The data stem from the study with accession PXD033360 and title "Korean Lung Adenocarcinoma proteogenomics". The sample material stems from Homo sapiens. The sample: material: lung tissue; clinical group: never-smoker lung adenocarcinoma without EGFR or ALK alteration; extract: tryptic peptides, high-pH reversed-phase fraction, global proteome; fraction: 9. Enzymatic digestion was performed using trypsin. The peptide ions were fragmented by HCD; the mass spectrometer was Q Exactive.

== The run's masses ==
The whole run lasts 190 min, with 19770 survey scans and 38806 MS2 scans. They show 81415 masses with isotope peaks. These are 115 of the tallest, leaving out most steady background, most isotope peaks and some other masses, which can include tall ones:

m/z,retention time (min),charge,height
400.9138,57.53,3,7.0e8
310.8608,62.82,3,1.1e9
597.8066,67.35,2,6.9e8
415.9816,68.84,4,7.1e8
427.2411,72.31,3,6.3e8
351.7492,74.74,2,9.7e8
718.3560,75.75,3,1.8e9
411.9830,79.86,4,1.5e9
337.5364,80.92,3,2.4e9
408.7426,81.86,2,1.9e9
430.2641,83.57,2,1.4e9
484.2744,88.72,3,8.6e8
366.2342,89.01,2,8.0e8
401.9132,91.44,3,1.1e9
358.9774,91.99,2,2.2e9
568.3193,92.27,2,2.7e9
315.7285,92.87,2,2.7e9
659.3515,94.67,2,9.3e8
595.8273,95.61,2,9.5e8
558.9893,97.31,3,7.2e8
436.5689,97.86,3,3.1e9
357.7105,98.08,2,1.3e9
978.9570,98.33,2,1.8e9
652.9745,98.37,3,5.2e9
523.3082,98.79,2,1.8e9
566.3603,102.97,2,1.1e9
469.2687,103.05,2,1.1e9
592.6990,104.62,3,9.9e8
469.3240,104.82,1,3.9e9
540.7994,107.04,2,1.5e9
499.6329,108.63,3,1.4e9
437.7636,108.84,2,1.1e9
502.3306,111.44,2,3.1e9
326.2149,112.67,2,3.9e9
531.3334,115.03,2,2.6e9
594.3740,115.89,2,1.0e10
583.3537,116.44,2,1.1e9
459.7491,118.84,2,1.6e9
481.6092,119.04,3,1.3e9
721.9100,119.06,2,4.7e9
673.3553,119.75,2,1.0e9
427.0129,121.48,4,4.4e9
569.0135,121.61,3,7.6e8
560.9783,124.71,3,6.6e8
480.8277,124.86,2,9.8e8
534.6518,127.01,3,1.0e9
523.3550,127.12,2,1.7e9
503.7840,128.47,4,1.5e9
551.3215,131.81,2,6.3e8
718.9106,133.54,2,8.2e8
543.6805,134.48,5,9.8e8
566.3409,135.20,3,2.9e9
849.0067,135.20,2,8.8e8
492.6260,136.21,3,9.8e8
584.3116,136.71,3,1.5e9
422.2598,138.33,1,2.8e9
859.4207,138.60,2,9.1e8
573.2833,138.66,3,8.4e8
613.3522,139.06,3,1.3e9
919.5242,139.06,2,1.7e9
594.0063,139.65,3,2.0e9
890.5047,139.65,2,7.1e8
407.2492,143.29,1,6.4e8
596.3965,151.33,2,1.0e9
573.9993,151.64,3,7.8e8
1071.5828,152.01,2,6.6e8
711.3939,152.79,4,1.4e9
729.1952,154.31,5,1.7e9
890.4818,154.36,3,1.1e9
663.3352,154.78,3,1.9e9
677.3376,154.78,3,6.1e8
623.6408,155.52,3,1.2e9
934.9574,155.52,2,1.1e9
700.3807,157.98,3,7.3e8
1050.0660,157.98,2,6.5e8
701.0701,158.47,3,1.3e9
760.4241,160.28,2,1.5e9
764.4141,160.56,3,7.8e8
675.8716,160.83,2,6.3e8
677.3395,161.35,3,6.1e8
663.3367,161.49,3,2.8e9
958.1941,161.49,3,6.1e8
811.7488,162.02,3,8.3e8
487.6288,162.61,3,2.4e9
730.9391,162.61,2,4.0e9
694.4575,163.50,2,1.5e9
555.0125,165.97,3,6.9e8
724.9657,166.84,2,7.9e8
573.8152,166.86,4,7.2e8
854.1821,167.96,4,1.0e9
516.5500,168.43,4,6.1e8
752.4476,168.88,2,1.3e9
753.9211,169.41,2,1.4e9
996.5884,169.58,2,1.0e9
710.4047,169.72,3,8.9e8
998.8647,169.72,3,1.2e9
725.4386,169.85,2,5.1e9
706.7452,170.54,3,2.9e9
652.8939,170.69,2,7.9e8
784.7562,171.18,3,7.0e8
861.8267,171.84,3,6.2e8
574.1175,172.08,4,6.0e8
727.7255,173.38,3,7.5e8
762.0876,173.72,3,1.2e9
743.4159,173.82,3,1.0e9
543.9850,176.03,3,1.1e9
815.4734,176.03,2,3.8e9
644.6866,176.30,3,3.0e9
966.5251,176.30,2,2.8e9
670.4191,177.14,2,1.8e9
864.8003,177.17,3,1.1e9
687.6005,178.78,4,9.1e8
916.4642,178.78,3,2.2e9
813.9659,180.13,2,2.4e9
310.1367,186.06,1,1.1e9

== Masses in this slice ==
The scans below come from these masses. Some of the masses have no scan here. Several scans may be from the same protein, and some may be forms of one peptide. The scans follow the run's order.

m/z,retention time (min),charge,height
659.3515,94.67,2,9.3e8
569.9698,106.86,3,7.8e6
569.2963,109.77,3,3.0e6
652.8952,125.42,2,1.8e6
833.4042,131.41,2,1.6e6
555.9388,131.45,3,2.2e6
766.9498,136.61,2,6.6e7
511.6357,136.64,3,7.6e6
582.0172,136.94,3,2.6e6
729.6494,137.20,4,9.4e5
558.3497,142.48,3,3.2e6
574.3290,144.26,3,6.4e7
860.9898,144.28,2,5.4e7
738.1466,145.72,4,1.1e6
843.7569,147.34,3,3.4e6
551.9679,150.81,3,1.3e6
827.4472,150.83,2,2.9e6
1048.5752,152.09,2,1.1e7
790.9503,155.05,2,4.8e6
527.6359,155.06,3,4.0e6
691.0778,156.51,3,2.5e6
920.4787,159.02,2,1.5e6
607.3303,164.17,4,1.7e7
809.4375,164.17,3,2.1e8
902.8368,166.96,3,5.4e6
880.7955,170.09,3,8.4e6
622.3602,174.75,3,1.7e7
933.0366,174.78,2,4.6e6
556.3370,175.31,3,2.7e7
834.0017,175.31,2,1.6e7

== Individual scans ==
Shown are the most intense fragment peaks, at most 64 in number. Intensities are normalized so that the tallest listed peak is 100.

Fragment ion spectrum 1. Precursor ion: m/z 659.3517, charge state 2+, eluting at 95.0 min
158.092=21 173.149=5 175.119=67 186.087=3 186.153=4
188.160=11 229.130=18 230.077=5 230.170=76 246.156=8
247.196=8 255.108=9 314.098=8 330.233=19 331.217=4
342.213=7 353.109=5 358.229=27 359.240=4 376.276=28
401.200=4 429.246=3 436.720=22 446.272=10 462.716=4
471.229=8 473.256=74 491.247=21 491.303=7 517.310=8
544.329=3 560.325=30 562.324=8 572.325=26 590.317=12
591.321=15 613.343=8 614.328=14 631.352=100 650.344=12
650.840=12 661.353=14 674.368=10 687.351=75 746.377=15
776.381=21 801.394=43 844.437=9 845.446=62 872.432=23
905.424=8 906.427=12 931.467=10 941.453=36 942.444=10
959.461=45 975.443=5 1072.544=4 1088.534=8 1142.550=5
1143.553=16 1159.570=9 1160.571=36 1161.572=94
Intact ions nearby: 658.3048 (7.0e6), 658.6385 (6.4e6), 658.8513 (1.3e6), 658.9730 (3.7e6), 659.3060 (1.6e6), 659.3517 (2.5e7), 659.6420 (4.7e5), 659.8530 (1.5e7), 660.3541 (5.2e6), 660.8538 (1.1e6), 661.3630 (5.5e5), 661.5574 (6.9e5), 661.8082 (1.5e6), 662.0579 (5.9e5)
Proposed peptide: [+229.1629]-QDVDNASLAR
Match probability: 99%
Alternatives: n/a
Source protein: Vimentin (VIM, P08670)
Annotation:
y1-NH3	158.092
y1	175.119
internal-NA	186.087
y2-NH3	229.130
internal-DN	230.077
tag ion	230.170
y2	246.156
a1	330.233
y3-NH3	342.213
b1	358.229
y3	359.240
y4-NH3	429.246
y4	446.272
b2	473.256
y5	517.310
a3	544.329
b3	572.325
y6-H2O	613.343
y6-NH3	614.328
y6	631.352
precursor-H2O++	650.344
precursor-NH3++	650.840
b4	687.351
y7	746.377
b5	801.394
a6	844.437
y8	845.446
b6	872.432
a7	931.467
b7-H2O	941.453
b7-NH3	942.444
b7	959.461
b8	1072.544

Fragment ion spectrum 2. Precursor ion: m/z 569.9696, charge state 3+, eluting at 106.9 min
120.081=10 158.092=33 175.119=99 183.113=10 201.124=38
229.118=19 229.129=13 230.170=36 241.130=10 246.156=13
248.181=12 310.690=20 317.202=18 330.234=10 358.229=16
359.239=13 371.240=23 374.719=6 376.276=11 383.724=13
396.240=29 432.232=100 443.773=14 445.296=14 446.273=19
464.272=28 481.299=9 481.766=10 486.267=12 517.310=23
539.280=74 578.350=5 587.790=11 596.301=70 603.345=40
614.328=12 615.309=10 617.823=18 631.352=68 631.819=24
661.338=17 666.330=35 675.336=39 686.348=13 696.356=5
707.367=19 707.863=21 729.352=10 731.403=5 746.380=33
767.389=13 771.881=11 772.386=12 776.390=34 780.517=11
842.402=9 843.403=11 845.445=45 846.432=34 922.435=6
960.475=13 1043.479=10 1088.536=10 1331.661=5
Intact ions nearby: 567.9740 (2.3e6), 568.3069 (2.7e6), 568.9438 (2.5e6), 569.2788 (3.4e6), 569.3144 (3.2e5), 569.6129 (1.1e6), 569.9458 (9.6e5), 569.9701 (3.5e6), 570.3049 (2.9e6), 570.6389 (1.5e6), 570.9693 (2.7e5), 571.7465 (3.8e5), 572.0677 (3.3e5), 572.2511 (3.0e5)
Relative to scan 1, this peptide measures about 390.20 Da heavier. Recurring here: scan 1's y1, y2, y3, y4, y5, y6, y7 and y8.
Proposed peptide: [+229.1629]-SFRQDVDNASLAR
Match probability: 99%
Alternatives: n/a
Source protein: Vimentin (VIM, P08670)
Annotation:
Imm-F	120.081
y1-NH3	158.092
y1	175.119
internal-SL-H2O	183.113
internal-SL	201.124
y2-NH3	229.129
tag ion	230.170
y2	246.156
b3++	310.690
b1	317.202
y3	359.239
b4++	374.719
b5++	432.232
y4	446.273
b2	464.272
b6++	481.766
y5	517.310
b7++	539.280
b8-NH3++	587.790
b8++	596.301
b3-NH3	603.345
y6-NH3	614.328
y6	631.352
b9++	631.819
b10-H2O++	666.330
b10++	675.336
y12++	696.356
y7-NH3	729.352
b4-NH3	731.403
y7	746.380
b12++	767.389
y8	845.445
b5-NH3	846.432
y9	960.475
y10	1088.536
b10-H2O	1331.661

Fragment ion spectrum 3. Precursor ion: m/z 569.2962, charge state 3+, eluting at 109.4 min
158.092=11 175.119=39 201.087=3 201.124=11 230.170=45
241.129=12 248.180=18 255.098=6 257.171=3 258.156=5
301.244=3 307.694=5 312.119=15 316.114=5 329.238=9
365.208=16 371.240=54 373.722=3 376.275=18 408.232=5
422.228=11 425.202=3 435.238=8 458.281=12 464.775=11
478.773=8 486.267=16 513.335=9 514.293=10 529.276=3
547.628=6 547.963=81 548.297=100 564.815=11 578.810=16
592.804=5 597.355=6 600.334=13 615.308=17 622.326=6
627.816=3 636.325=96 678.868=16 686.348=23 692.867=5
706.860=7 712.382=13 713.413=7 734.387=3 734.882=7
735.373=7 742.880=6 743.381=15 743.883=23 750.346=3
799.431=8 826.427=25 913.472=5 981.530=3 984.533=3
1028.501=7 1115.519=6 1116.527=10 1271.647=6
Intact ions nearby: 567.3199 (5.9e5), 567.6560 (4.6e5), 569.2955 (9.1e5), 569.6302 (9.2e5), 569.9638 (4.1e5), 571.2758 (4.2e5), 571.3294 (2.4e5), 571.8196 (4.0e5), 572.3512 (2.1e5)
Proposed peptide: [+229.1629]-VERDNLAEDIM[+15.9949]R
Match probability: 99%
Alternatives: n/a
Source protein: Vimentin (VIM, P08670)
Annotation:
y1-NH3	158.092
y1	175.119
tag ion	230.170
y2-CH4SO	258.156
a1	301.244
b3++	307.694
internal-AED	316.114
b1	329.238
b4++	365.208
y3-CH4SO	371.240
b5++	422.228
y3	435.238
b2	458.281
b6++	478.773
y4-CH4SO	486.267
b7++	514.293
precursor-CH4SO+++	547.963
precursor-CH4SO+++ M+1	548.297
b8++	578.810
b3-NH3	597.355
y5-CH4SO	615.308
b9-NH3++	627.816
b9++	636.325
y6-CH4SO	686.348
b10++	692.867
b4-NH3	712.382
y6	750.346
y7-CH4SO	799.431
b5-NH3	826.427
y8-CH4SO	913.472
y9-CH4SO	1028.501
b9	1271.647

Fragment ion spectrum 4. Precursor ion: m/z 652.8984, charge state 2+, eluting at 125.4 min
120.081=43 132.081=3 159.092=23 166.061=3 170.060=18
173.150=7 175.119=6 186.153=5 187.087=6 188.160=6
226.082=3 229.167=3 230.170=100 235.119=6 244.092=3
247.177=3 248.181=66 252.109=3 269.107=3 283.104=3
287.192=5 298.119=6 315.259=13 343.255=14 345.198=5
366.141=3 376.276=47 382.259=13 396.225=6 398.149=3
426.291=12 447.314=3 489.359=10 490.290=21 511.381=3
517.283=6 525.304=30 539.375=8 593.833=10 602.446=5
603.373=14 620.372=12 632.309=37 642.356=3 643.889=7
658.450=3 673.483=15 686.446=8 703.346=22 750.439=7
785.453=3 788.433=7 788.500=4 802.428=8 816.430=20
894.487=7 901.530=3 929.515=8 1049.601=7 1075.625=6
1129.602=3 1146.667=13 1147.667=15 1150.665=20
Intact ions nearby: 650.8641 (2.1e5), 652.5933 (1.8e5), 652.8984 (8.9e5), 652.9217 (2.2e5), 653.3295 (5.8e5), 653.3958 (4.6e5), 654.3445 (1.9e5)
Proposed peptide: [+229.1629]-GTEDALLK[+229.1629]
Match probability: 90%
Alternatives: n/a
Source protein: Serum response factor-binding protein 1 (SRFBP1, Q8NEF9)
Annotation:
tag ion	230.170
b1	287.192
y1	376.276
y2	489.359
b3	517.283
y3	602.446
b4	632.309
precursor-H2O++	643.889
y4	673.483
b5	703.346
a6	788.433
b6	816.430
b7	929.515

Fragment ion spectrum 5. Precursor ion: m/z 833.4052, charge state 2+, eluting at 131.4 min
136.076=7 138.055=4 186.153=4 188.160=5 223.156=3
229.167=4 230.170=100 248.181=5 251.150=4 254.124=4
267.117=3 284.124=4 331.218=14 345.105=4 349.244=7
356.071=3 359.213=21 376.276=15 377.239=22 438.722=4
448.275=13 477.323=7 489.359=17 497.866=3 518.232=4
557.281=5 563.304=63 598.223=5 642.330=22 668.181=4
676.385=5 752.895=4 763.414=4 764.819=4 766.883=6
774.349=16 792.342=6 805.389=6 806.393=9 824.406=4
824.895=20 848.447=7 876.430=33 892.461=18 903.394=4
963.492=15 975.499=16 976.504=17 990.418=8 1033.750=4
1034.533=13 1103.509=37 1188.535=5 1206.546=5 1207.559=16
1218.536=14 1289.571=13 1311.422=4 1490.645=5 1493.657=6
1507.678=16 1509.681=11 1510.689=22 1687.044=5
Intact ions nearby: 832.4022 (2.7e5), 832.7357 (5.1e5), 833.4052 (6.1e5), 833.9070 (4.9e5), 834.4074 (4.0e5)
Proposed peptide: [+229.1629]-FADLSEAANRNND
Match probability: 99%
Alternatives: n/a
Source protein: Vimentin (VIM, P08670)
Annotation:
tag ion	230.170
y3-NH3	345.105
a1	349.244
b1	377.239
b2	448.275
y4	518.232
b3	563.304
b4	676.385
b5	763.414
b12++	766.883
y7	774.349
precursor-H2O++	824.406
precursor-NH3++	824.895
b6	892.461
y8	903.394
b7	963.492
y9	990.418
b8	1034.533
y10	1103.509
y11	1218.536
y12	1289.571

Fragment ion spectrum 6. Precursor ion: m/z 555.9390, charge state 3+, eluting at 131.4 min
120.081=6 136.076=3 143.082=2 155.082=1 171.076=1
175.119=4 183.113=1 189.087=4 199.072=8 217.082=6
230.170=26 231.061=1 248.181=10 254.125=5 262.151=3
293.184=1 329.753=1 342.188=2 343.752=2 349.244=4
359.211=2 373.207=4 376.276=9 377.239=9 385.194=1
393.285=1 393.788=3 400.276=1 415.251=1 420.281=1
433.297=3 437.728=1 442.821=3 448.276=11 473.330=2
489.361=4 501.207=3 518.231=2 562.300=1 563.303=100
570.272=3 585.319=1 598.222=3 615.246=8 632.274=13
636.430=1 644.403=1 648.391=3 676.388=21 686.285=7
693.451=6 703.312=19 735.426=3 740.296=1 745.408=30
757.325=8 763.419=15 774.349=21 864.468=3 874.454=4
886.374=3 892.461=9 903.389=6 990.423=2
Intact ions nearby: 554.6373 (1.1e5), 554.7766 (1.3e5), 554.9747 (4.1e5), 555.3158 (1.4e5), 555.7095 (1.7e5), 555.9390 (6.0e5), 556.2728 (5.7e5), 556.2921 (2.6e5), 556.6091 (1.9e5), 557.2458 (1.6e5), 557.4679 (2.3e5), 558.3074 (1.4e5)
The same neutral mass as scan 5, in a different charge state and at about the same time. The peaks in common include that scan's b3, b4, b5, b6, y4, y7, y8 and y9.
Proposed peptide: [+229.1629]-FADLSEAANRNND
Match probability: 99%
Alternatives: n/a
Source protein: Vimentin (VIM, P08670)
Annotation:
Imm-F	120.081
internal-AA	143.082
internal-SE-CO	189.087
internal-SE-H2O	199.072
internal-SE	217.082
tag ion	230.170
y2-NH3	231.061
internal-ANR	342.188
a1	349.244
b1	377.239
internal-NRN	385.194
a2	420.281
b2	448.276
y4-NH3	501.207
y4	518.231
b3	563.303
y5-NH3	615.246
y5	632.274
a4	648.391
b4	676.388
y6-NH3	686.285
y6	703.312
a5	735.426
b5-H2O	745.408
y7-NH3	757.325
b5	763.419
y7	774.349
a6	864.468
b6-H2O	874.454
b6	892.461
y8	903.389
y9	990.423

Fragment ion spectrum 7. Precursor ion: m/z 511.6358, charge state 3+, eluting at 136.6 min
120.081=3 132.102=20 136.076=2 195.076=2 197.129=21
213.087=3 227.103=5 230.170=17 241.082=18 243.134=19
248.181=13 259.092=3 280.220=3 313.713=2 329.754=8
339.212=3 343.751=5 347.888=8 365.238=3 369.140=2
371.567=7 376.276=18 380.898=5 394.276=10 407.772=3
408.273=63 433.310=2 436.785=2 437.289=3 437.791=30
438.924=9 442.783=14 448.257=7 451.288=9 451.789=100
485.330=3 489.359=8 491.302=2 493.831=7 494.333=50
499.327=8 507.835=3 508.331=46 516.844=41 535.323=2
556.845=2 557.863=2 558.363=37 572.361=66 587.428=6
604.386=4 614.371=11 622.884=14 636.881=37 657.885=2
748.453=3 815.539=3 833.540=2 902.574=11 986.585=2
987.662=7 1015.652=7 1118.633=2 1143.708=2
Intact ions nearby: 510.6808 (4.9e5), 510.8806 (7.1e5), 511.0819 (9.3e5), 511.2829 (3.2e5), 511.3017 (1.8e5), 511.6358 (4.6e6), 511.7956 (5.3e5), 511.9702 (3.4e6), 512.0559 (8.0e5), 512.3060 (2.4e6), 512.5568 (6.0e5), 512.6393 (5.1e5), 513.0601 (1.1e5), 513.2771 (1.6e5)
Proposed peptide: [+229.1629]-K[+229.1629]VESLQEEI
Match probability: 99%
Alternatives: n/a
Source protein: Vimentin (VIM, P08670)
Annotation:
y1	132.102
tag ion	230.170
internal-EE-H2O	241.082
y2-H2O	243.134
internal-EE	259.092
b2++	343.751
b3++	408.273
b4-H2O++	442.783
b4++	451.789
b5-H2O++	499.327
b5++	508.331
b6++	572.361
b1	587.428
b7++	636.881
b3	815.539
b4	902.574
a5	987.662
b5	1015.652
b6	1143.708

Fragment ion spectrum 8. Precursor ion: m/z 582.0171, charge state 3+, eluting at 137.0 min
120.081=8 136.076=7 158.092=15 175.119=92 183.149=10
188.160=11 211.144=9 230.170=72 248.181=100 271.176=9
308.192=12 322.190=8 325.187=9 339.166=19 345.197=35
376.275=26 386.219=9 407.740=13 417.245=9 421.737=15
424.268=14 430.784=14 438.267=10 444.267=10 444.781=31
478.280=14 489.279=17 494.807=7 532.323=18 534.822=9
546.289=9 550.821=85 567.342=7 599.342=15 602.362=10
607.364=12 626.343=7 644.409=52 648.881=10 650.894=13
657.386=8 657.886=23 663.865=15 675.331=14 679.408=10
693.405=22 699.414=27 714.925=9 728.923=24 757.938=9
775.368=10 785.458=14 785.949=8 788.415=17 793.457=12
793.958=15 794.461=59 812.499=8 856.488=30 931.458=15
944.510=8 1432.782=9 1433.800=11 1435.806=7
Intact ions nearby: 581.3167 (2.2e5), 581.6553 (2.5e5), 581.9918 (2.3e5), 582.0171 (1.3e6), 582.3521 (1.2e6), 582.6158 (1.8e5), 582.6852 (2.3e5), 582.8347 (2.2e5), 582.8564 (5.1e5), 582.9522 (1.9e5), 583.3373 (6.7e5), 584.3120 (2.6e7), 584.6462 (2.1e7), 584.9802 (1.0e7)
Proposed peptide: [+229.1629]-DVSK[+229.1629]PDLTAALR
Match probability: 99%
Alternatives: n/a
Source protein: Vimentin (VIM, P08670)
Annotation:
y1-NH3	158.092
y1	175.119
tag ion	230.170
y2-NH3	271.176
b1	345.197
b2	444.267
b4++	444.781
b6++	550.821
b7++	607.364
y6	644.409
b8-H2O++	648.881
y10++	650.894
b8++	657.886
b9++	693.405
b10++	728.923
y8	856.488

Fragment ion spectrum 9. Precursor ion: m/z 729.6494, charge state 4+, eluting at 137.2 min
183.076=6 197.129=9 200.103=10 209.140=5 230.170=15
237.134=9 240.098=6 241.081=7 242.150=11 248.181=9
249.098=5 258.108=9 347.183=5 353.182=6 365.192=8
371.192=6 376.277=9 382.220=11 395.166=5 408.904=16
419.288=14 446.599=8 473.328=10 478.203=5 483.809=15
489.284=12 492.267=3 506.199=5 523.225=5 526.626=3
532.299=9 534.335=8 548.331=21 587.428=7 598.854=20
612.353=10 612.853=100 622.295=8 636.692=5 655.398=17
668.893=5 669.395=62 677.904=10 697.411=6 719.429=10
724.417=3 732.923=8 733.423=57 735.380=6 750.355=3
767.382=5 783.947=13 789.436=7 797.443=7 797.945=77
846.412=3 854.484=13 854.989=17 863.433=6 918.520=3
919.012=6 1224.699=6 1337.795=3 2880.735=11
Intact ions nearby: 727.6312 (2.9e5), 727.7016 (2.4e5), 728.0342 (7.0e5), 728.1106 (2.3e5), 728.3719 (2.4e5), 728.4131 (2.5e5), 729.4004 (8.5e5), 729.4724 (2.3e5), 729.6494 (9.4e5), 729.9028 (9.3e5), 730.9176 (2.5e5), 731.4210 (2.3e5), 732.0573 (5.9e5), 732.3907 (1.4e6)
Proposed peptide: [+229.1629]-K[+229.1629]LHEEEIQELQAQIQEQHVQ
Match probability: 99%
Alternatives: n/a
Source protein: Vimentin (VIM, P08670)
Annotation:
internal-QA	200.103
internal-HV-CO	209.140
tag ion	230.170
internal-HV	237.134
internal-QE-H2O	240.098
internal-IQ	242.150
internal-QE	258.108
internal-EIQ-H2O	353.182
y3-H2O	365.192
internal-EIQ	371.192
internal-EQH	395.166
b6+++	408.904
b3++	419.288
b7+++	446.599
b4++	483.809
b8+++	489.284
internal-QEQH	523.225
b9+++	532.299
b5++	548.331
b1	587.428
b6++	612.853
y5-H2O	622.295
b7++	669.395
b8-H2O++	724.417
b8++	733.423
y6-H2O	750.355
b9-NH3++	789.436
b9++	797.945
b10++	854.484
b10++ M+1	854.989
y7-H2O	863.433
b11++	918.520
b6	1224.699

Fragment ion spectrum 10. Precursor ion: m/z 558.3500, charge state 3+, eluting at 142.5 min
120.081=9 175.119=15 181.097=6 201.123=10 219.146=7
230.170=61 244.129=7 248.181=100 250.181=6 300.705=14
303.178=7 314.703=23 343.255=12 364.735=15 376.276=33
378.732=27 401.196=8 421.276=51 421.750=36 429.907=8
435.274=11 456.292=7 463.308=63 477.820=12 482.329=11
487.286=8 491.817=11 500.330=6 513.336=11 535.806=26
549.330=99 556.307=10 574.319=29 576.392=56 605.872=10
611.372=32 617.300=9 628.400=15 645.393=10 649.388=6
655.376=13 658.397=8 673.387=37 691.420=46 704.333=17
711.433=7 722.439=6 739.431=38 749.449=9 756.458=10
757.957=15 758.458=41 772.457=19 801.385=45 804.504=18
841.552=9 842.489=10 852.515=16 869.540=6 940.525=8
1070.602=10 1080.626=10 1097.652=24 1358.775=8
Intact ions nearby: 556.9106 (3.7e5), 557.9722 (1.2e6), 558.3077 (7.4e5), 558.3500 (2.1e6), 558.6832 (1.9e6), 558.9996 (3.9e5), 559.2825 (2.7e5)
Proposed peptide: [+229.1629]-LREQILDLSK[+229.1629]
Match probability: 99%
Alternatives: n/a
Source protein: Alpha-1,6-mannosylglycoprotein 6-beta-N-acetylglucosaminyltransferase A (MGAT5, Q09328) (or a close relative)
Annotation:
internal-LS	201.123
tag ion	230.170
b2++	250.181
b3++	314.703
b1	343.255
y1	376.276
b4++	378.732
b5++	435.274
y2	463.308
b2-NH3	482.329
b6++	491.817
b7++	549.330
y3	576.392
b8++	605.872
b3-NH3	611.372
b3	628.400
b9++	649.388
y4	691.420
b4-NH3	739.431
b4	756.458
y5	804.504
a5	841.552
b5-NH3	852.515
b5	869.540
b7-NH3	1080.626
b7	1097.652

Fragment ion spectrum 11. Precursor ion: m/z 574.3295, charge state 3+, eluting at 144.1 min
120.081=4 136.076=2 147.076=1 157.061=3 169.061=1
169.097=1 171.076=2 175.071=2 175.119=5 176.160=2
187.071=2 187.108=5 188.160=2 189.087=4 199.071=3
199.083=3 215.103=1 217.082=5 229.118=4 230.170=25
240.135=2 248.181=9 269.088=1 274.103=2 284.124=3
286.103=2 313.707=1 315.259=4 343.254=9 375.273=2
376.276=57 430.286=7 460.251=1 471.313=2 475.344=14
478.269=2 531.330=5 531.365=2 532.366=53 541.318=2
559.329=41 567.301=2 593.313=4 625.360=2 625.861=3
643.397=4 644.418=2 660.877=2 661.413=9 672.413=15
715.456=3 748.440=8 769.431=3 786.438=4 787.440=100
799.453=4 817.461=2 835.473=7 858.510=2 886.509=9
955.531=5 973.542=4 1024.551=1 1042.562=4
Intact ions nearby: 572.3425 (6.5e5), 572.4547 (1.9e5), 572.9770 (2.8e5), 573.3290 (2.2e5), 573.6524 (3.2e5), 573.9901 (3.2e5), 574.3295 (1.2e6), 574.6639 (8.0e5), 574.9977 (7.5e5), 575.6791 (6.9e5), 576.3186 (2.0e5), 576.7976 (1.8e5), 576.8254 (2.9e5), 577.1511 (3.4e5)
Proposed peptide: [+229.1629]-LSEIDVSSEGVK[+229.1629]
Match probability: 99%
Alternatives: n/a
Source protein: EF-hand domain-containing protein D2 (EFHD2, Q96C19)
Annotation:
internal-SS-CO	147.076
internal-SS-H2O	157.061
internal-EG-H2O	169.061
internal-VS-H2O	169.097
internal-SS	175.071
internal-EG	187.071
internal-VS	187.108
internal-SE-CO	189.087
internal-SE-H2O	199.071
internal-DV	215.103
internal-SE	217.082
internal-ID	229.118
tag ion	230.170
internal-SEG	274.103
a1	315.259
b1	343.254
y1	376.276
b2	430.286
y11+++	460.251
y2	475.344
a3	531.330
y3	532.366
b3-H2O	541.318
b3	559.329
y4-H2O	643.397
a4	644.418
y4	661.413
b4	672.413
y5	748.440
b5-H2O	769.431
b5	787.440
y6-H2O	817.461
y6	835.473
a6	858.510
b6	886.509
b7-H2O	955.531
b7	973.542
b8-H2O	1042.562

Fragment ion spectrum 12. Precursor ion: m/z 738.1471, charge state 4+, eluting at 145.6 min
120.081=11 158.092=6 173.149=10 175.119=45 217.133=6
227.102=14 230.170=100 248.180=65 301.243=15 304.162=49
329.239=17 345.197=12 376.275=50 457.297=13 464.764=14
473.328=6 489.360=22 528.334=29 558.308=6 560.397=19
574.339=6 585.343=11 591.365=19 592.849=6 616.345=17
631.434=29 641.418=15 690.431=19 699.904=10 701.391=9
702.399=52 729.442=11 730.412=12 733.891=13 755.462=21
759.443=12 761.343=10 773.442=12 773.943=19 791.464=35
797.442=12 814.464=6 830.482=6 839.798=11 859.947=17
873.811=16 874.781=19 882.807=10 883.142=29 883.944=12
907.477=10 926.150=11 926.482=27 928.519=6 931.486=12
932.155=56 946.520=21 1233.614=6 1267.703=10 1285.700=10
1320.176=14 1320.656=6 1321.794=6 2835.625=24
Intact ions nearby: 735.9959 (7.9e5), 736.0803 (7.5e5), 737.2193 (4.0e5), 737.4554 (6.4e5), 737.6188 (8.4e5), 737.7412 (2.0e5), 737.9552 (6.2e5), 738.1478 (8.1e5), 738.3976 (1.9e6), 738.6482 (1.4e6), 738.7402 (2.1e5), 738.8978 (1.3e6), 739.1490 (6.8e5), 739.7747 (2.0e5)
Proposed peptide: [+229.1629]-VQAINVSSRFEEEIK[+229.1629]AEQEER
Match probability: 99%
Alternatives: n/a
Source protein: EF-hand domain-containing protein D2 (EFHD2, Q96C19)
Annotation:
Imm-F	120.081
y1-NH3	158.092
y1	175.119
tag ion	230.170
a1	301.243
y2	304.162
b1	329.239
b2	457.297
b3	528.334
b9++	592.849
y8++	616.345
b4	641.418
b15+++	730.412
precursor-NH3++++	733.891
b5	755.462
y6	761.343
b18+++	839.798
b13++	859.947
b19+++	882.807
b19+++ M+1	883.142
b14-H2O++	907.477

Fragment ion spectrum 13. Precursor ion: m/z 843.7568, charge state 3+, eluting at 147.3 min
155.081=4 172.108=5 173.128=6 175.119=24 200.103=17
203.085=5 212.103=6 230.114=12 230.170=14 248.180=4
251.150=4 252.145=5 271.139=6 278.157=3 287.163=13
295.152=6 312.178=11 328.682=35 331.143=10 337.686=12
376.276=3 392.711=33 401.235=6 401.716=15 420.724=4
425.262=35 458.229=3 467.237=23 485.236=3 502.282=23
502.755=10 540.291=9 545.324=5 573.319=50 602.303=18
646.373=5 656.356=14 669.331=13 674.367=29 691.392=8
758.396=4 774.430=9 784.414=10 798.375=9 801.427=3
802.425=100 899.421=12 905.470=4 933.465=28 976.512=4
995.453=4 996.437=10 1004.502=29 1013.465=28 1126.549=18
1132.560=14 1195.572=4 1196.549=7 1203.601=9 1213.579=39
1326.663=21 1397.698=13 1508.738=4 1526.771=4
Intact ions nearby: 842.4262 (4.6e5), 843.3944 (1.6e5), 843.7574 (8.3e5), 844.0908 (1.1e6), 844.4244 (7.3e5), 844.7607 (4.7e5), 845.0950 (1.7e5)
Proposed peptide: [+229.1629]-GNTATQMAQALSLNTEEDIHR
Match probability: 99%
Alternatives: n/a
Source protein: Serpin B9 (SERPINB9, P50453)
Annotation:
internal-AQ-CO	172.108
y1	175.119
internal-AQ	200.103
internal-MA	203.085
internal-TQ-H2O	212.103
internal-TQ	230.114
tag ion	230.170
internal-IH	251.150
internal-AQA	271.139
y2-NH3	295.152
y2	312.178
internal-QMA	331.143
b2	401.235
y3	425.262
b3	502.282
y4	540.291
a4	545.324
b4	573.319
a5	646.373
b5-H2O	656.356
y5	669.331
b5	674.367
a6	774.430
b6-H2O	784.414
y6	798.375
b6	802.425
y7	899.421
a7	905.470
b7	933.465
a8	976.512
y8-H2O	995.453
y8-NH3	996.437
b8	1004.502
y8	1013.465
y9	1126.549
b9	1132.560
y10-H2O	1195.572
y10-NH3	1196.549
b10	1203.601
y10	1213.579
y11	1326.663
y12	1397.698
y13-NH3	1508.738

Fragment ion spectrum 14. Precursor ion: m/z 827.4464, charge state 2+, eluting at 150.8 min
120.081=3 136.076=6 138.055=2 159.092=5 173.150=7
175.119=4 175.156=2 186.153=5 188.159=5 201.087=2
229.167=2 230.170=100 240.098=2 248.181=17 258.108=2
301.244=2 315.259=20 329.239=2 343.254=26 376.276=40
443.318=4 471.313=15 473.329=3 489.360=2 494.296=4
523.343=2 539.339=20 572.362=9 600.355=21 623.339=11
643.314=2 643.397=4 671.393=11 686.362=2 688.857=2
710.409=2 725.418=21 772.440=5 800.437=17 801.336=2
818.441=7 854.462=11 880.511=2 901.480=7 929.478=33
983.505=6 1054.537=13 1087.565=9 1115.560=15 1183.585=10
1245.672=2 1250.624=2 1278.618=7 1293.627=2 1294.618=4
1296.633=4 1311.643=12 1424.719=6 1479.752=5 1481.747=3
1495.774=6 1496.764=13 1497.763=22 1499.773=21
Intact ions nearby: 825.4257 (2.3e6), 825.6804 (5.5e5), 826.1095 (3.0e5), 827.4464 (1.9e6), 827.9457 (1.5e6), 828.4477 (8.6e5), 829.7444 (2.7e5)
Proposed peptide: [+229.1629]-LQEAEEWYK[+229.1629]
Match probability: 99%
Alternatives: n/a
Source protein: Vimentin (VIM, P08670) (or a close relative)
Annotation:
Imm-Y	136.076
Imm-W	159.092
internal-EA	201.087
tag ion	230.170
internal-QE-H2O	240.098
internal-QE	258.108
a1	315.259
b1	343.254
y1	376.276
a2	443.318
b2	471.313
y2	539.339
a3	572.362
b3	600.355
a4	643.397
b4	671.393
y3	725.418
a5	772.440
b5	800.437
precursor-H2O++	818.441
y4	854.462
a6	901.480
b6	929.478
y5	983.505
y6	1054.537
a7	1087.565
b7	1115.560
y7	1183.585
a8	1250.624
b8	1278.618
y8-H2O	1293.627
y8-NH3	1294.618
y8	1311.643

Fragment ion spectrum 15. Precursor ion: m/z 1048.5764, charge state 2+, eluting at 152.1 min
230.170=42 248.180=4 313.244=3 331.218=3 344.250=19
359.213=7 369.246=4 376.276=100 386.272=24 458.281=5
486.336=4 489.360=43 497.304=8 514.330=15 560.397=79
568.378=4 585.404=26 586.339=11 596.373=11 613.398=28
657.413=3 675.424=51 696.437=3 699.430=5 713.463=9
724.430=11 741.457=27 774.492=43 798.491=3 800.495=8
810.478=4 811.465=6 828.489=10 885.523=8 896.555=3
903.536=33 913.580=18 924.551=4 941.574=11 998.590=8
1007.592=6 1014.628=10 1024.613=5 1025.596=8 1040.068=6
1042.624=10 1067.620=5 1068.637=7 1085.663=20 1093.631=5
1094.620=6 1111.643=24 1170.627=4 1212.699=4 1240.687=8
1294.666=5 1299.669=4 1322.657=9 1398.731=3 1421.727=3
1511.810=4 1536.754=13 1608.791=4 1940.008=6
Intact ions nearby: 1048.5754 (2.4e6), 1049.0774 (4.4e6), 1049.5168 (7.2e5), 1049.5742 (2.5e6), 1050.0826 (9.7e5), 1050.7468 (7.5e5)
Proposed peptide: [+229.1629]-RQVQSLTC[+47.9847]EVDALK[+229.1629]
Match probability: 90%
Alternatives: n/a
Source protein: Vimentin (VIM, P08670)
Annotation:
tag ion	230.170
y1	376.276
b1	386.272
a2	486.336
y2	489.360
b2-NH3	497.304
b2	514.330
y3	560.397
a3	585.404
b3-NH3	596.373
b3	613.398
y4-H2O	657.413
y4	675.424
a4	713.463
b4-NH3	724.430
b4	741.457
y5	774.492
a5	800.495
b5-H2O	810.478
b5-NH3	811.465
b5	828.489
y6-H2O	885.523
y6	903.536
a6	913.580
b6-NH3	924.551
b6	941.574
a7	1014.628
b7-H2O	1024.613
b7-NH3	1025.596
precursor-NH3++	1040.068
b7	1042.624
a9	1294.666
b9	1322.657
b10	1421.727
b11	1536.754

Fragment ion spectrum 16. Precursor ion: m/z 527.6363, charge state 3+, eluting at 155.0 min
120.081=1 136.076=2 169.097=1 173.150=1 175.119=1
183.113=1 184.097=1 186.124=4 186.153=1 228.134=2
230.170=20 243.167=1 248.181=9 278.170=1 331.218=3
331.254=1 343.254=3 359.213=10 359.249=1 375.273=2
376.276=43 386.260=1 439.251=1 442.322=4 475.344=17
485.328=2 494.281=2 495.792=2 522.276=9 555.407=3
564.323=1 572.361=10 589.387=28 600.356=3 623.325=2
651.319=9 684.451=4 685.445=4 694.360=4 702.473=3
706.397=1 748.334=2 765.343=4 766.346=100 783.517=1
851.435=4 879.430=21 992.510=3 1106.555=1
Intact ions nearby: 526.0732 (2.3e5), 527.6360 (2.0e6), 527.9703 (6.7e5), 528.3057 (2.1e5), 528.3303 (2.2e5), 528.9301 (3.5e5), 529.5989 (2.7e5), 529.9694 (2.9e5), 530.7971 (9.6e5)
Proposed peptide: [+229.1629]-EYQ[+0.9840]DLLNVK[+229.1629]
Match probability: 99%
Alternatives: n/a
Source protein: Vimentin (VIM, P08670) (or a close relative)
Annotation:
Imm-Y	136.076
internal-LN	228.134
tag ion	230.170
a1	331.218
b1	359.213
y1-NH3	359.249
y1	376.276
y2	475.344
a2	494.281
b2	522.276
y3-NH3	572.361
y3	589.387
a3	623.325
b3	651.319
y4-NH3	685.445
y4	702.473
b4-H2O	748.334
b4	766.346
a5	851.435
b5	879.430
b6	992.510
b7	1106.555

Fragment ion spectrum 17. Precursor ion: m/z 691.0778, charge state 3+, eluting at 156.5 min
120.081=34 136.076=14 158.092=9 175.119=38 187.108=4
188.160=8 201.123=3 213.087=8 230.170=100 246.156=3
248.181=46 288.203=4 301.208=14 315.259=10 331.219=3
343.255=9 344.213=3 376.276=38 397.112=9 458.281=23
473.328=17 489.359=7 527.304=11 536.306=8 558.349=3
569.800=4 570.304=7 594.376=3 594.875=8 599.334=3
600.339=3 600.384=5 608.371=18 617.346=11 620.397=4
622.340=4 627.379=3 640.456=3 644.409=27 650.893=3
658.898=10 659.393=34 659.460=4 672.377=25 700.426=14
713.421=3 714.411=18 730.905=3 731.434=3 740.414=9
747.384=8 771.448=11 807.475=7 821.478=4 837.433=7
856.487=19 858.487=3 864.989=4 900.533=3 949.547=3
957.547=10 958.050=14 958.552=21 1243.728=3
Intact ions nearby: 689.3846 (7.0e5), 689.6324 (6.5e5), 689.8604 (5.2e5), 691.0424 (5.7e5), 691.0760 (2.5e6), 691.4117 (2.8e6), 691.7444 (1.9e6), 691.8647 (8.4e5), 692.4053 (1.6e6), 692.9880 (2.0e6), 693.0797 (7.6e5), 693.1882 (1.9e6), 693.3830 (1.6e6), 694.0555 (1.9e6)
Compared with scan 8, this peptide measures about 327.18 Da heavier. The peaks in common include that scan's y1, y6, y8 and y10++. Shifted by that mass, divided by the ion's charge: scan 8's b1 to 672.377 (b4 here), b2 to 771.448 (b5 here), b4++ to 608.371 (b7++ here), b6++ to 714.411 (b9++ here), b8++ to 821.478 (b11++ here).
Proposed peptide: [+229.1629]-IDVDVSK[+229.1629]PDLTAALR
Match probability: 99%
Alternatives: n/a
Source protein: Vimentin (VIM, P08670)
Annotation:
y1-NH3	158.092
y1	175.119
tag ion	230.170
y2	288.203
a1	315.259
b1	343.255
b2	458.281
b7++	608.371
y6-NH3	627.379
y6	644.409
y10++	650.893
internal-DVSK[+229.1629]	659.393
b4	672.377
y11++	700.426
b9++	714.411
b5	771.448
y13++	807.475
b11++	821.478
y8	856.487
y14++	864.989

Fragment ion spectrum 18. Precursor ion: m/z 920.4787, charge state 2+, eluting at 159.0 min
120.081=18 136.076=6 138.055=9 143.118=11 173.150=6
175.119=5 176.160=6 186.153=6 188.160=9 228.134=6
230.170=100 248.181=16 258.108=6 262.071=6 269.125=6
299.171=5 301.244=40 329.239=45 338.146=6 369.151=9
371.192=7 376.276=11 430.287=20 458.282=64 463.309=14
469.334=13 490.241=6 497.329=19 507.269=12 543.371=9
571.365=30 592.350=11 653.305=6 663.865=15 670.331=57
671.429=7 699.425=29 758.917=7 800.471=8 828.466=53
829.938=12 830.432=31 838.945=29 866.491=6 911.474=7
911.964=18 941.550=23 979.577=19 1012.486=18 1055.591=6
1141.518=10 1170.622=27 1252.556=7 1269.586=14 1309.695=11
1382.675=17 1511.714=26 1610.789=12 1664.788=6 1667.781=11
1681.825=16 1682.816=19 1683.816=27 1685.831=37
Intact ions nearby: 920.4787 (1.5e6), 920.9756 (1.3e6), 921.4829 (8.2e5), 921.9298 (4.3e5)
Proposed peptide: [+229.1629]-VELQELNDRFANY
Match probability: 99%
Alternatives: n/a
Source protein: Vimentin (VIM, P08670) (or a close relative)
Annotation:
Imm-F	120.081
Imm-Y	136.076
internal-LN	228.134
tag ion	230.170
internal-QE	258.108
a1	301.244
b1	329.239
internal-ELQ	371.192
a2	430.287
b2	458.282
internal-DRFA	490.241
a3	543.371
b3	571.365
y5-NH3	653.305
b9++	663.865
y5	670.331
a4	671.429
b4	699.425
a5	800.471
b5	828.466
b12++	829.938
precursor-H2O++	911.474
precursor-NH3++	911.964
b6	941.550
y8	1012.486
b7	1055.591
y9	1141.518
b8	1170.622
y10-NH3	1252.556
y10	1269.586
b9-NH3	1309.695
y11	1382.675
y12	1511.714

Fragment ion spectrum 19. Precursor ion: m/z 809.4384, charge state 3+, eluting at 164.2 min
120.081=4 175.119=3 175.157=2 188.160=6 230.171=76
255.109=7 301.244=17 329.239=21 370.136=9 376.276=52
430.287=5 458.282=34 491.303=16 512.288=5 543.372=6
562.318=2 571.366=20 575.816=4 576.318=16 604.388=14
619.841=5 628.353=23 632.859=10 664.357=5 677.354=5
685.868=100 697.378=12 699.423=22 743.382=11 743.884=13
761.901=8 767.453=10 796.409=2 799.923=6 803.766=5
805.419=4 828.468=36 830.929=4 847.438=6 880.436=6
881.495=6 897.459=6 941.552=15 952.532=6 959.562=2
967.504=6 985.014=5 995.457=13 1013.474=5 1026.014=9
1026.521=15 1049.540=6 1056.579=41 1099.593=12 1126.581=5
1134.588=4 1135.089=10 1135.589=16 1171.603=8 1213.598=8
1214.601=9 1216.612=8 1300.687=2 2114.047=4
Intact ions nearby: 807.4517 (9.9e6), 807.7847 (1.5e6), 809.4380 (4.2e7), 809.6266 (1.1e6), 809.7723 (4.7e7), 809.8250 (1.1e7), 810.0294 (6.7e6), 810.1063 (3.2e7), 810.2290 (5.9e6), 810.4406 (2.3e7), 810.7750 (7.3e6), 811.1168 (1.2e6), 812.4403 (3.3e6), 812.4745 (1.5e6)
Compared with scan 18, the neutral mass is about 586.35 Da heavier. Recurring here: that scan's b1, b2, b3, b4, b5 and b6.
Proposed peptide: [+229.1629]-VELQELN[+0.9840]DRFANYIDK[+229.1629]
Match probability: 99%
Alternatives: n/a
Source protein: Vimentin (VIM, P08670)
Annotation:
Imm-F	120.081
tag ion	230.171
a1	301.244
b1	329.239
y1	376.276
a2	430.287
b2	458.282
y2	491.303
a3	543.372
b3	571.366
y3	604.388
y8-NH3++	619.841
y8++	628.353
b9++	664.357
y9-NH3++	677.354
y9++	685.868
b4	699.423
y10++	743.382
y10++ M+1	743.884
y4	767.453
y11++	799.923
precursor-NH3+++	803.766
b5	828.468
y5	881.495
b6	941.552
y6	952.532
y14++	985.014
b15++	1026.014
b15++ M+1	1026.521
y15++	1049.540
b7	1056.579
y7	1099.593
b8	1171.603

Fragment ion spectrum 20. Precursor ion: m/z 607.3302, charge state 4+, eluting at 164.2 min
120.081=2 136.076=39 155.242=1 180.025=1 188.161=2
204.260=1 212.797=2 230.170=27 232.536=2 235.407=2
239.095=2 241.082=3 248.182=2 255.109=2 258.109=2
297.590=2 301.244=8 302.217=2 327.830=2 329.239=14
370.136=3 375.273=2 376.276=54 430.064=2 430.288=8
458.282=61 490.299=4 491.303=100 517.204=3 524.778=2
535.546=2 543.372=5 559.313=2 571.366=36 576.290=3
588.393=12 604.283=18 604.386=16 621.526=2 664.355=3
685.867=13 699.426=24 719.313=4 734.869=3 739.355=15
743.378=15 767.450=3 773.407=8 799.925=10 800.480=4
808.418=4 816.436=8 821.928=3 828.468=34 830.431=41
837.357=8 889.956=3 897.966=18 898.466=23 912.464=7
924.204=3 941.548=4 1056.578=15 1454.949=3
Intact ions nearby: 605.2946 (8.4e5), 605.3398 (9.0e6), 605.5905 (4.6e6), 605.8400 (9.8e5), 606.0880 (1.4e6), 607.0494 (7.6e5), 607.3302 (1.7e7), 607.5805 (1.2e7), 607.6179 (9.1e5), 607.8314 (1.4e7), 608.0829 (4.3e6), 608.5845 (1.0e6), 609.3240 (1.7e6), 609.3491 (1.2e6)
The same neutral mass as scan 19, at another charge and at about the same time. The peaks in common include scan 19's b9++, y1, y2, y3, y4, y9++, y10++ and y11++.
Proposed peptide: [+229.1629]-VELQELN[+0.9840]DRFANYIDK[+229.1629]
Match probability: 99%
Alternatives: n/a
Source protein: Vimentin (VIM, P08670)
Annotation:
Imm-F	120.081
Imm-Y	136.076
tag ion	230.170
internal-QE	258.109
a1	301.244
b1	329.239
y1	376.276
a2	430.288
b2	458.282
y2	491.303
a3	543.372
b3	571.366
y3	604.386
b9++	664.355
y9++	685.867
b4	699.426
y10-NH3++	734.869
y10++	743.378
y4	767.450
b11++	773.407
y11++	799.925
b5	828.468
b12++	830.431
b6	941.548
b7	1056.578

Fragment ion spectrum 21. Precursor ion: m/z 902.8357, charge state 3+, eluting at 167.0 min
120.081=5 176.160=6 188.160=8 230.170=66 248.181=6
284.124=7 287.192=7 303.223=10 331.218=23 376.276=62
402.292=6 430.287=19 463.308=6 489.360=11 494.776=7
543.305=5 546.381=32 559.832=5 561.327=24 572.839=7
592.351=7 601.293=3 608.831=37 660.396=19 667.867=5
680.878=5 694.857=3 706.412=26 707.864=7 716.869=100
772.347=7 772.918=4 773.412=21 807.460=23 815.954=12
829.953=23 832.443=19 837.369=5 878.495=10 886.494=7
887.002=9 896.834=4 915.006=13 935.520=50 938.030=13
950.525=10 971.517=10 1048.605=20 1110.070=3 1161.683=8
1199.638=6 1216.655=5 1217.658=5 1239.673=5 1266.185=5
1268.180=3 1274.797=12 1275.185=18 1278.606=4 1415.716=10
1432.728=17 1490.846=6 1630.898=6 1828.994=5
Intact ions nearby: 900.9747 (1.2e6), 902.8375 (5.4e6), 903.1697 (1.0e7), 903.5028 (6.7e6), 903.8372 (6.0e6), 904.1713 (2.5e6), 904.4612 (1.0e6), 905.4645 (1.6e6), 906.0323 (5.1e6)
Proposed peptide: [+229.1629]-TVMVGDRLDTDILLGATC[+57.0215]GLK[+229.1629]
Match probability: 99%
Alternatives: n/a
Source protein: Glycerol-3-phosphate phosphatase (PGP, A6NDG6)
Annotation:
tag ion	230.170
a1	303.223
b1	331.218
y1	376.276
a2	402.292
b2	430.287
y2	489.360
b7++	494.776
y3	546.381
b3	561.327
y9-NH3++	572.839
b9++	608.831
b4	660.396
y4	706.412
b11-H2O++	707.864
b11++	716.869
b12++	773.412
y5	807.460
b13++	829.953
b6	832.443
y6	878.495
b14++	886.494
b14++ M+1	887.002
precursor-H2O+++	896.834
b15++	915.006
y7	935.520
y15++	938.030
b16++	950.525
b7-NH3	971.517
y8	1048.605
y9	1161.683
b9-NH3	1199.638
b9	1216.655
b9 M+1	1217.658
b11-NH3	1415.716
b11	1432.728
y12	1490.846
b15	1828.994

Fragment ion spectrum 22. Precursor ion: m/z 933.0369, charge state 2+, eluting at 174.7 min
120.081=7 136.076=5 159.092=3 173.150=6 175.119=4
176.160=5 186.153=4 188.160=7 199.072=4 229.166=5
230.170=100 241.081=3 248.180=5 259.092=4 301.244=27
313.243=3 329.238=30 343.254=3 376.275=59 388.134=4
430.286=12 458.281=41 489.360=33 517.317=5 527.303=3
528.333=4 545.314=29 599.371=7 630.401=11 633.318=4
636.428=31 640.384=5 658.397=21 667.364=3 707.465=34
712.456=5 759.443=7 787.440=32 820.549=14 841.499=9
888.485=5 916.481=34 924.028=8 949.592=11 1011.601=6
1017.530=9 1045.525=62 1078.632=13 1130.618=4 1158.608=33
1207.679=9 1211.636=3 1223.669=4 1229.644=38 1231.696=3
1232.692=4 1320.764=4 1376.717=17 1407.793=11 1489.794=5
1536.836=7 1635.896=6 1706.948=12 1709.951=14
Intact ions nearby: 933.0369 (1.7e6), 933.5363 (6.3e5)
Proposed peptide: [+229.1629]-VESLQ[+0.9840]EEIAFLK[+229.1629]
Match probability: 99%
Alternatives: n/a
Source protein: Vimentin (VIM, P08670)
Annotation:
Imm-F	120.081
tag ion	230.170
internal-Q[+0.9840]E-H2O	241.081
internal-Q[+0.9840]E	259.092
a1	301.244
b1	329.238
y1	376.275
internal-Q[+0.9840]EE	388.134
a2	430.286
b2	458.281
y2	489.360
a3	517.317
b3-H2O	527.303
b3	545.314
a4	630.401
y3	636.428
b4-H2O	640.384
b4	658.397
y4	707.465
a5	759.443
b5	787.440
y5	820.549
a6	888.485
b6	916.481
precursor-H2O++	924.028
y6	949.592
a7	1017.530
b7	1045.525
y7	1078.632
a8	1130.618
b8	1158.608
y8	1207.679
b9-H2O	1211.636
b9	1229.644
y9	1320.764
b10	1376.717
y10	1407.793
b11	1489.794
y11	1536.836

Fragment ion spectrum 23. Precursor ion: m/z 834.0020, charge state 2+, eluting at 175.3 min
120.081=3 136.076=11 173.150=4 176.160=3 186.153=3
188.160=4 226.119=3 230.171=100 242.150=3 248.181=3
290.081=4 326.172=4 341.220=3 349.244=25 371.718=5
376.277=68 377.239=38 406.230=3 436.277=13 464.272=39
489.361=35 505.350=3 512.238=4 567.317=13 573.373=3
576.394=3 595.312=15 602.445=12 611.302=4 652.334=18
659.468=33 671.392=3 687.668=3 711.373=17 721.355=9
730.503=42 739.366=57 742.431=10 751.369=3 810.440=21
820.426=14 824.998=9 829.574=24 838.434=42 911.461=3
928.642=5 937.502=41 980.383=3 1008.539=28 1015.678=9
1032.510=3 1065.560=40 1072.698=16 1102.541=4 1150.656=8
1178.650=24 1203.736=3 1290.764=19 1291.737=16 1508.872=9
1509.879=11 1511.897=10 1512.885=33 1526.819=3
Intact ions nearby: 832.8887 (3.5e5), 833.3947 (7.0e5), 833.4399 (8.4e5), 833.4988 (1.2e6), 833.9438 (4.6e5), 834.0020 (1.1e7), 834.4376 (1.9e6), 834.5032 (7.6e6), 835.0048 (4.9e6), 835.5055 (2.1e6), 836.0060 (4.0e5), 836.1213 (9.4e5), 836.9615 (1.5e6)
Proposed peptide: [+229.1629]-FSMGSVVAGLLK[+229.1629]
Match probability: 99%
Alternatives: n/a
Source protein: Complex I assembly factor ACAD9, mitochondrial (ACAD9, Q9H845)
Annotation:
Imm-F	120.081
tag ion	230.171
internal-AGL	242.150
internal-VAGL	341.220
a1	349.244
y1	376.277
b1	377.239
a2	436.277
b2	464.272
y2	489.361
a3	567.317
b3	595.312
y3	602.445
b4	652.334
y4	659.468
a5	711.373
b5-H2O	721.355
y5	730.503
b5	739.366
a6	810.440
b6-H2O	820.426
precursor-H2O++	824.998
y6	829.574
b6	838.434
y7	928.642
b7	937.502
b8	1008.539
y8	1015.678
b9	1065.560
y9	1072.698
a10	1150.656
b10	1178.650
y10	1203.736
y11	1290.764
b11	1291.737

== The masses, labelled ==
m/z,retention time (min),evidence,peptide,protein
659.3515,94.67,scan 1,[+229.1629]-QDVDNASLAR,VIM
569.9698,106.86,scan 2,[+229.1629]-SFRQDVDNASLAR,VIM
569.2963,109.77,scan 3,[+229.1629]-VERDNLAEDIM[+15.9949]R,VIM
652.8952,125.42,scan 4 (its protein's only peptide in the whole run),[+229.1629]-GTEDALLK[+229.1629],SRFBP1 (rests on one peptide)
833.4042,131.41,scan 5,[+229.1629]-FADLSEAANRNND,VIM
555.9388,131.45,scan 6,[+229.1629]-FADLSEAANRNND,VIM
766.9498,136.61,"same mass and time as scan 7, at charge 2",[+229.1629]-K[+229.1629]VESLQEEI,VIM
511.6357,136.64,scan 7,[+229.1629]-K[+229.1629]VESLQEEI,VIM
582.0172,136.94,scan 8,[+229.1629]-DVSK[+229.1629]PDLTAALR,VIM
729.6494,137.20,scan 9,[+229.1629]-K[+229.1629]LHEEEIQELQAQIQEQHVQ,VIM
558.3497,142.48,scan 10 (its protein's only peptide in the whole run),[+229.1629]-LREQILDLSK[+229.1629],MGAT5 (or a close relative) (rests on one peptide)
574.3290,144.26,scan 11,[+229.1629]-LSEIDVSSEGVK[+229.1629],EFHD2
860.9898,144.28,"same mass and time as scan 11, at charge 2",[+229.1629]-LSEIDVSSEGVK[+229.1629],EFHD2
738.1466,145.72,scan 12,[+229.1629]-VQAINVSSRFEEEIK[+229.1629]AEQEER,EFHD2
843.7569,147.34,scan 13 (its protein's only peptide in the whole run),[+229.1629]-GNTATQMAQALSLNTEEDIHR,SERPINB9 (rests on one peptide)
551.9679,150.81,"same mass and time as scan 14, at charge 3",[+229.1629]-LQEAEEWYK[+229.1629],VIM (or a close relative)
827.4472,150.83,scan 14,[+229.1629]-LQEAEEWYK[+229.1629],VIM (or a close relative)
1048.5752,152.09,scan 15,[+229.1629]-RQVQSLTC[+47.9847]EVDALK[+229.1629],VIM
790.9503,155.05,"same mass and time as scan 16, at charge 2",[+229.1629]-EYQ[+0.9840]DLLNVK[+229.1629],VIM (or a close relative)
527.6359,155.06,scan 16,[+229.1629]-EYQ[+0.9840]DLLNVK[+229.1629],VIM (or a close relative)
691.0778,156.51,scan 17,[+229.1629]-IDVDVSK[+229.1629]PDLTAALR,VIM
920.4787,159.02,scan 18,[+229.1629]-VELQELNDRFANY,VIM (or a close relative)
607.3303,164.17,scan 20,[+229.1629]-VELQELN[+0.9840]DRFANYIDK[+229.1629],VIM
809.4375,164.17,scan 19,[+229.1629]-VELQELN[+0.9840]DRFANYIDK[+229.1629],VIM
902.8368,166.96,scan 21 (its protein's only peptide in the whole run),[+229.1629]-TVMVGDRLDTDILLGATC[+57.0215]GLK[+229.1629],PGP (rests on one peptide)
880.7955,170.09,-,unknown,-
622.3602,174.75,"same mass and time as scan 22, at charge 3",[+229.1629]-VESLQ[+0.9840]EEIAFLK[+229.1629],VIM
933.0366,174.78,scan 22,[+229.1629]-VESLQ[+0.9840]EEIAFLK[+229.1629],VIM
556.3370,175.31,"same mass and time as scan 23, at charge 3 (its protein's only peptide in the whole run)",[+229.1629]-FSMGSVVAGLLK[+229.1629],ACAD9 (rests on one peptide)
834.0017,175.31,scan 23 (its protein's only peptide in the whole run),[+229.1629]-FSMGSVVAGLLK[+229.1629],ACAD9 (rests on one peptide)

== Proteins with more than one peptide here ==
- Scans 1, 2, 3, 5, 6, 7, 8, 9, 14, 15, 16, 17, 18, 19, 20 and 22: 14 peptides of Vimentin (VIM, P08670). These scans cover residues 105-120, 173-184, 205-217, 223-270, 284-292, 295-307, 321-334 and 382-390 of its 466 residues. 3 of the peptides could also come from a close relative.
- Scans 11 and 12: 2 peptides of EF-hand domain-containing protein D2 (EFHD2, Q96C19). These scans cover residues 177-188 and 198-218 of its 240 residues.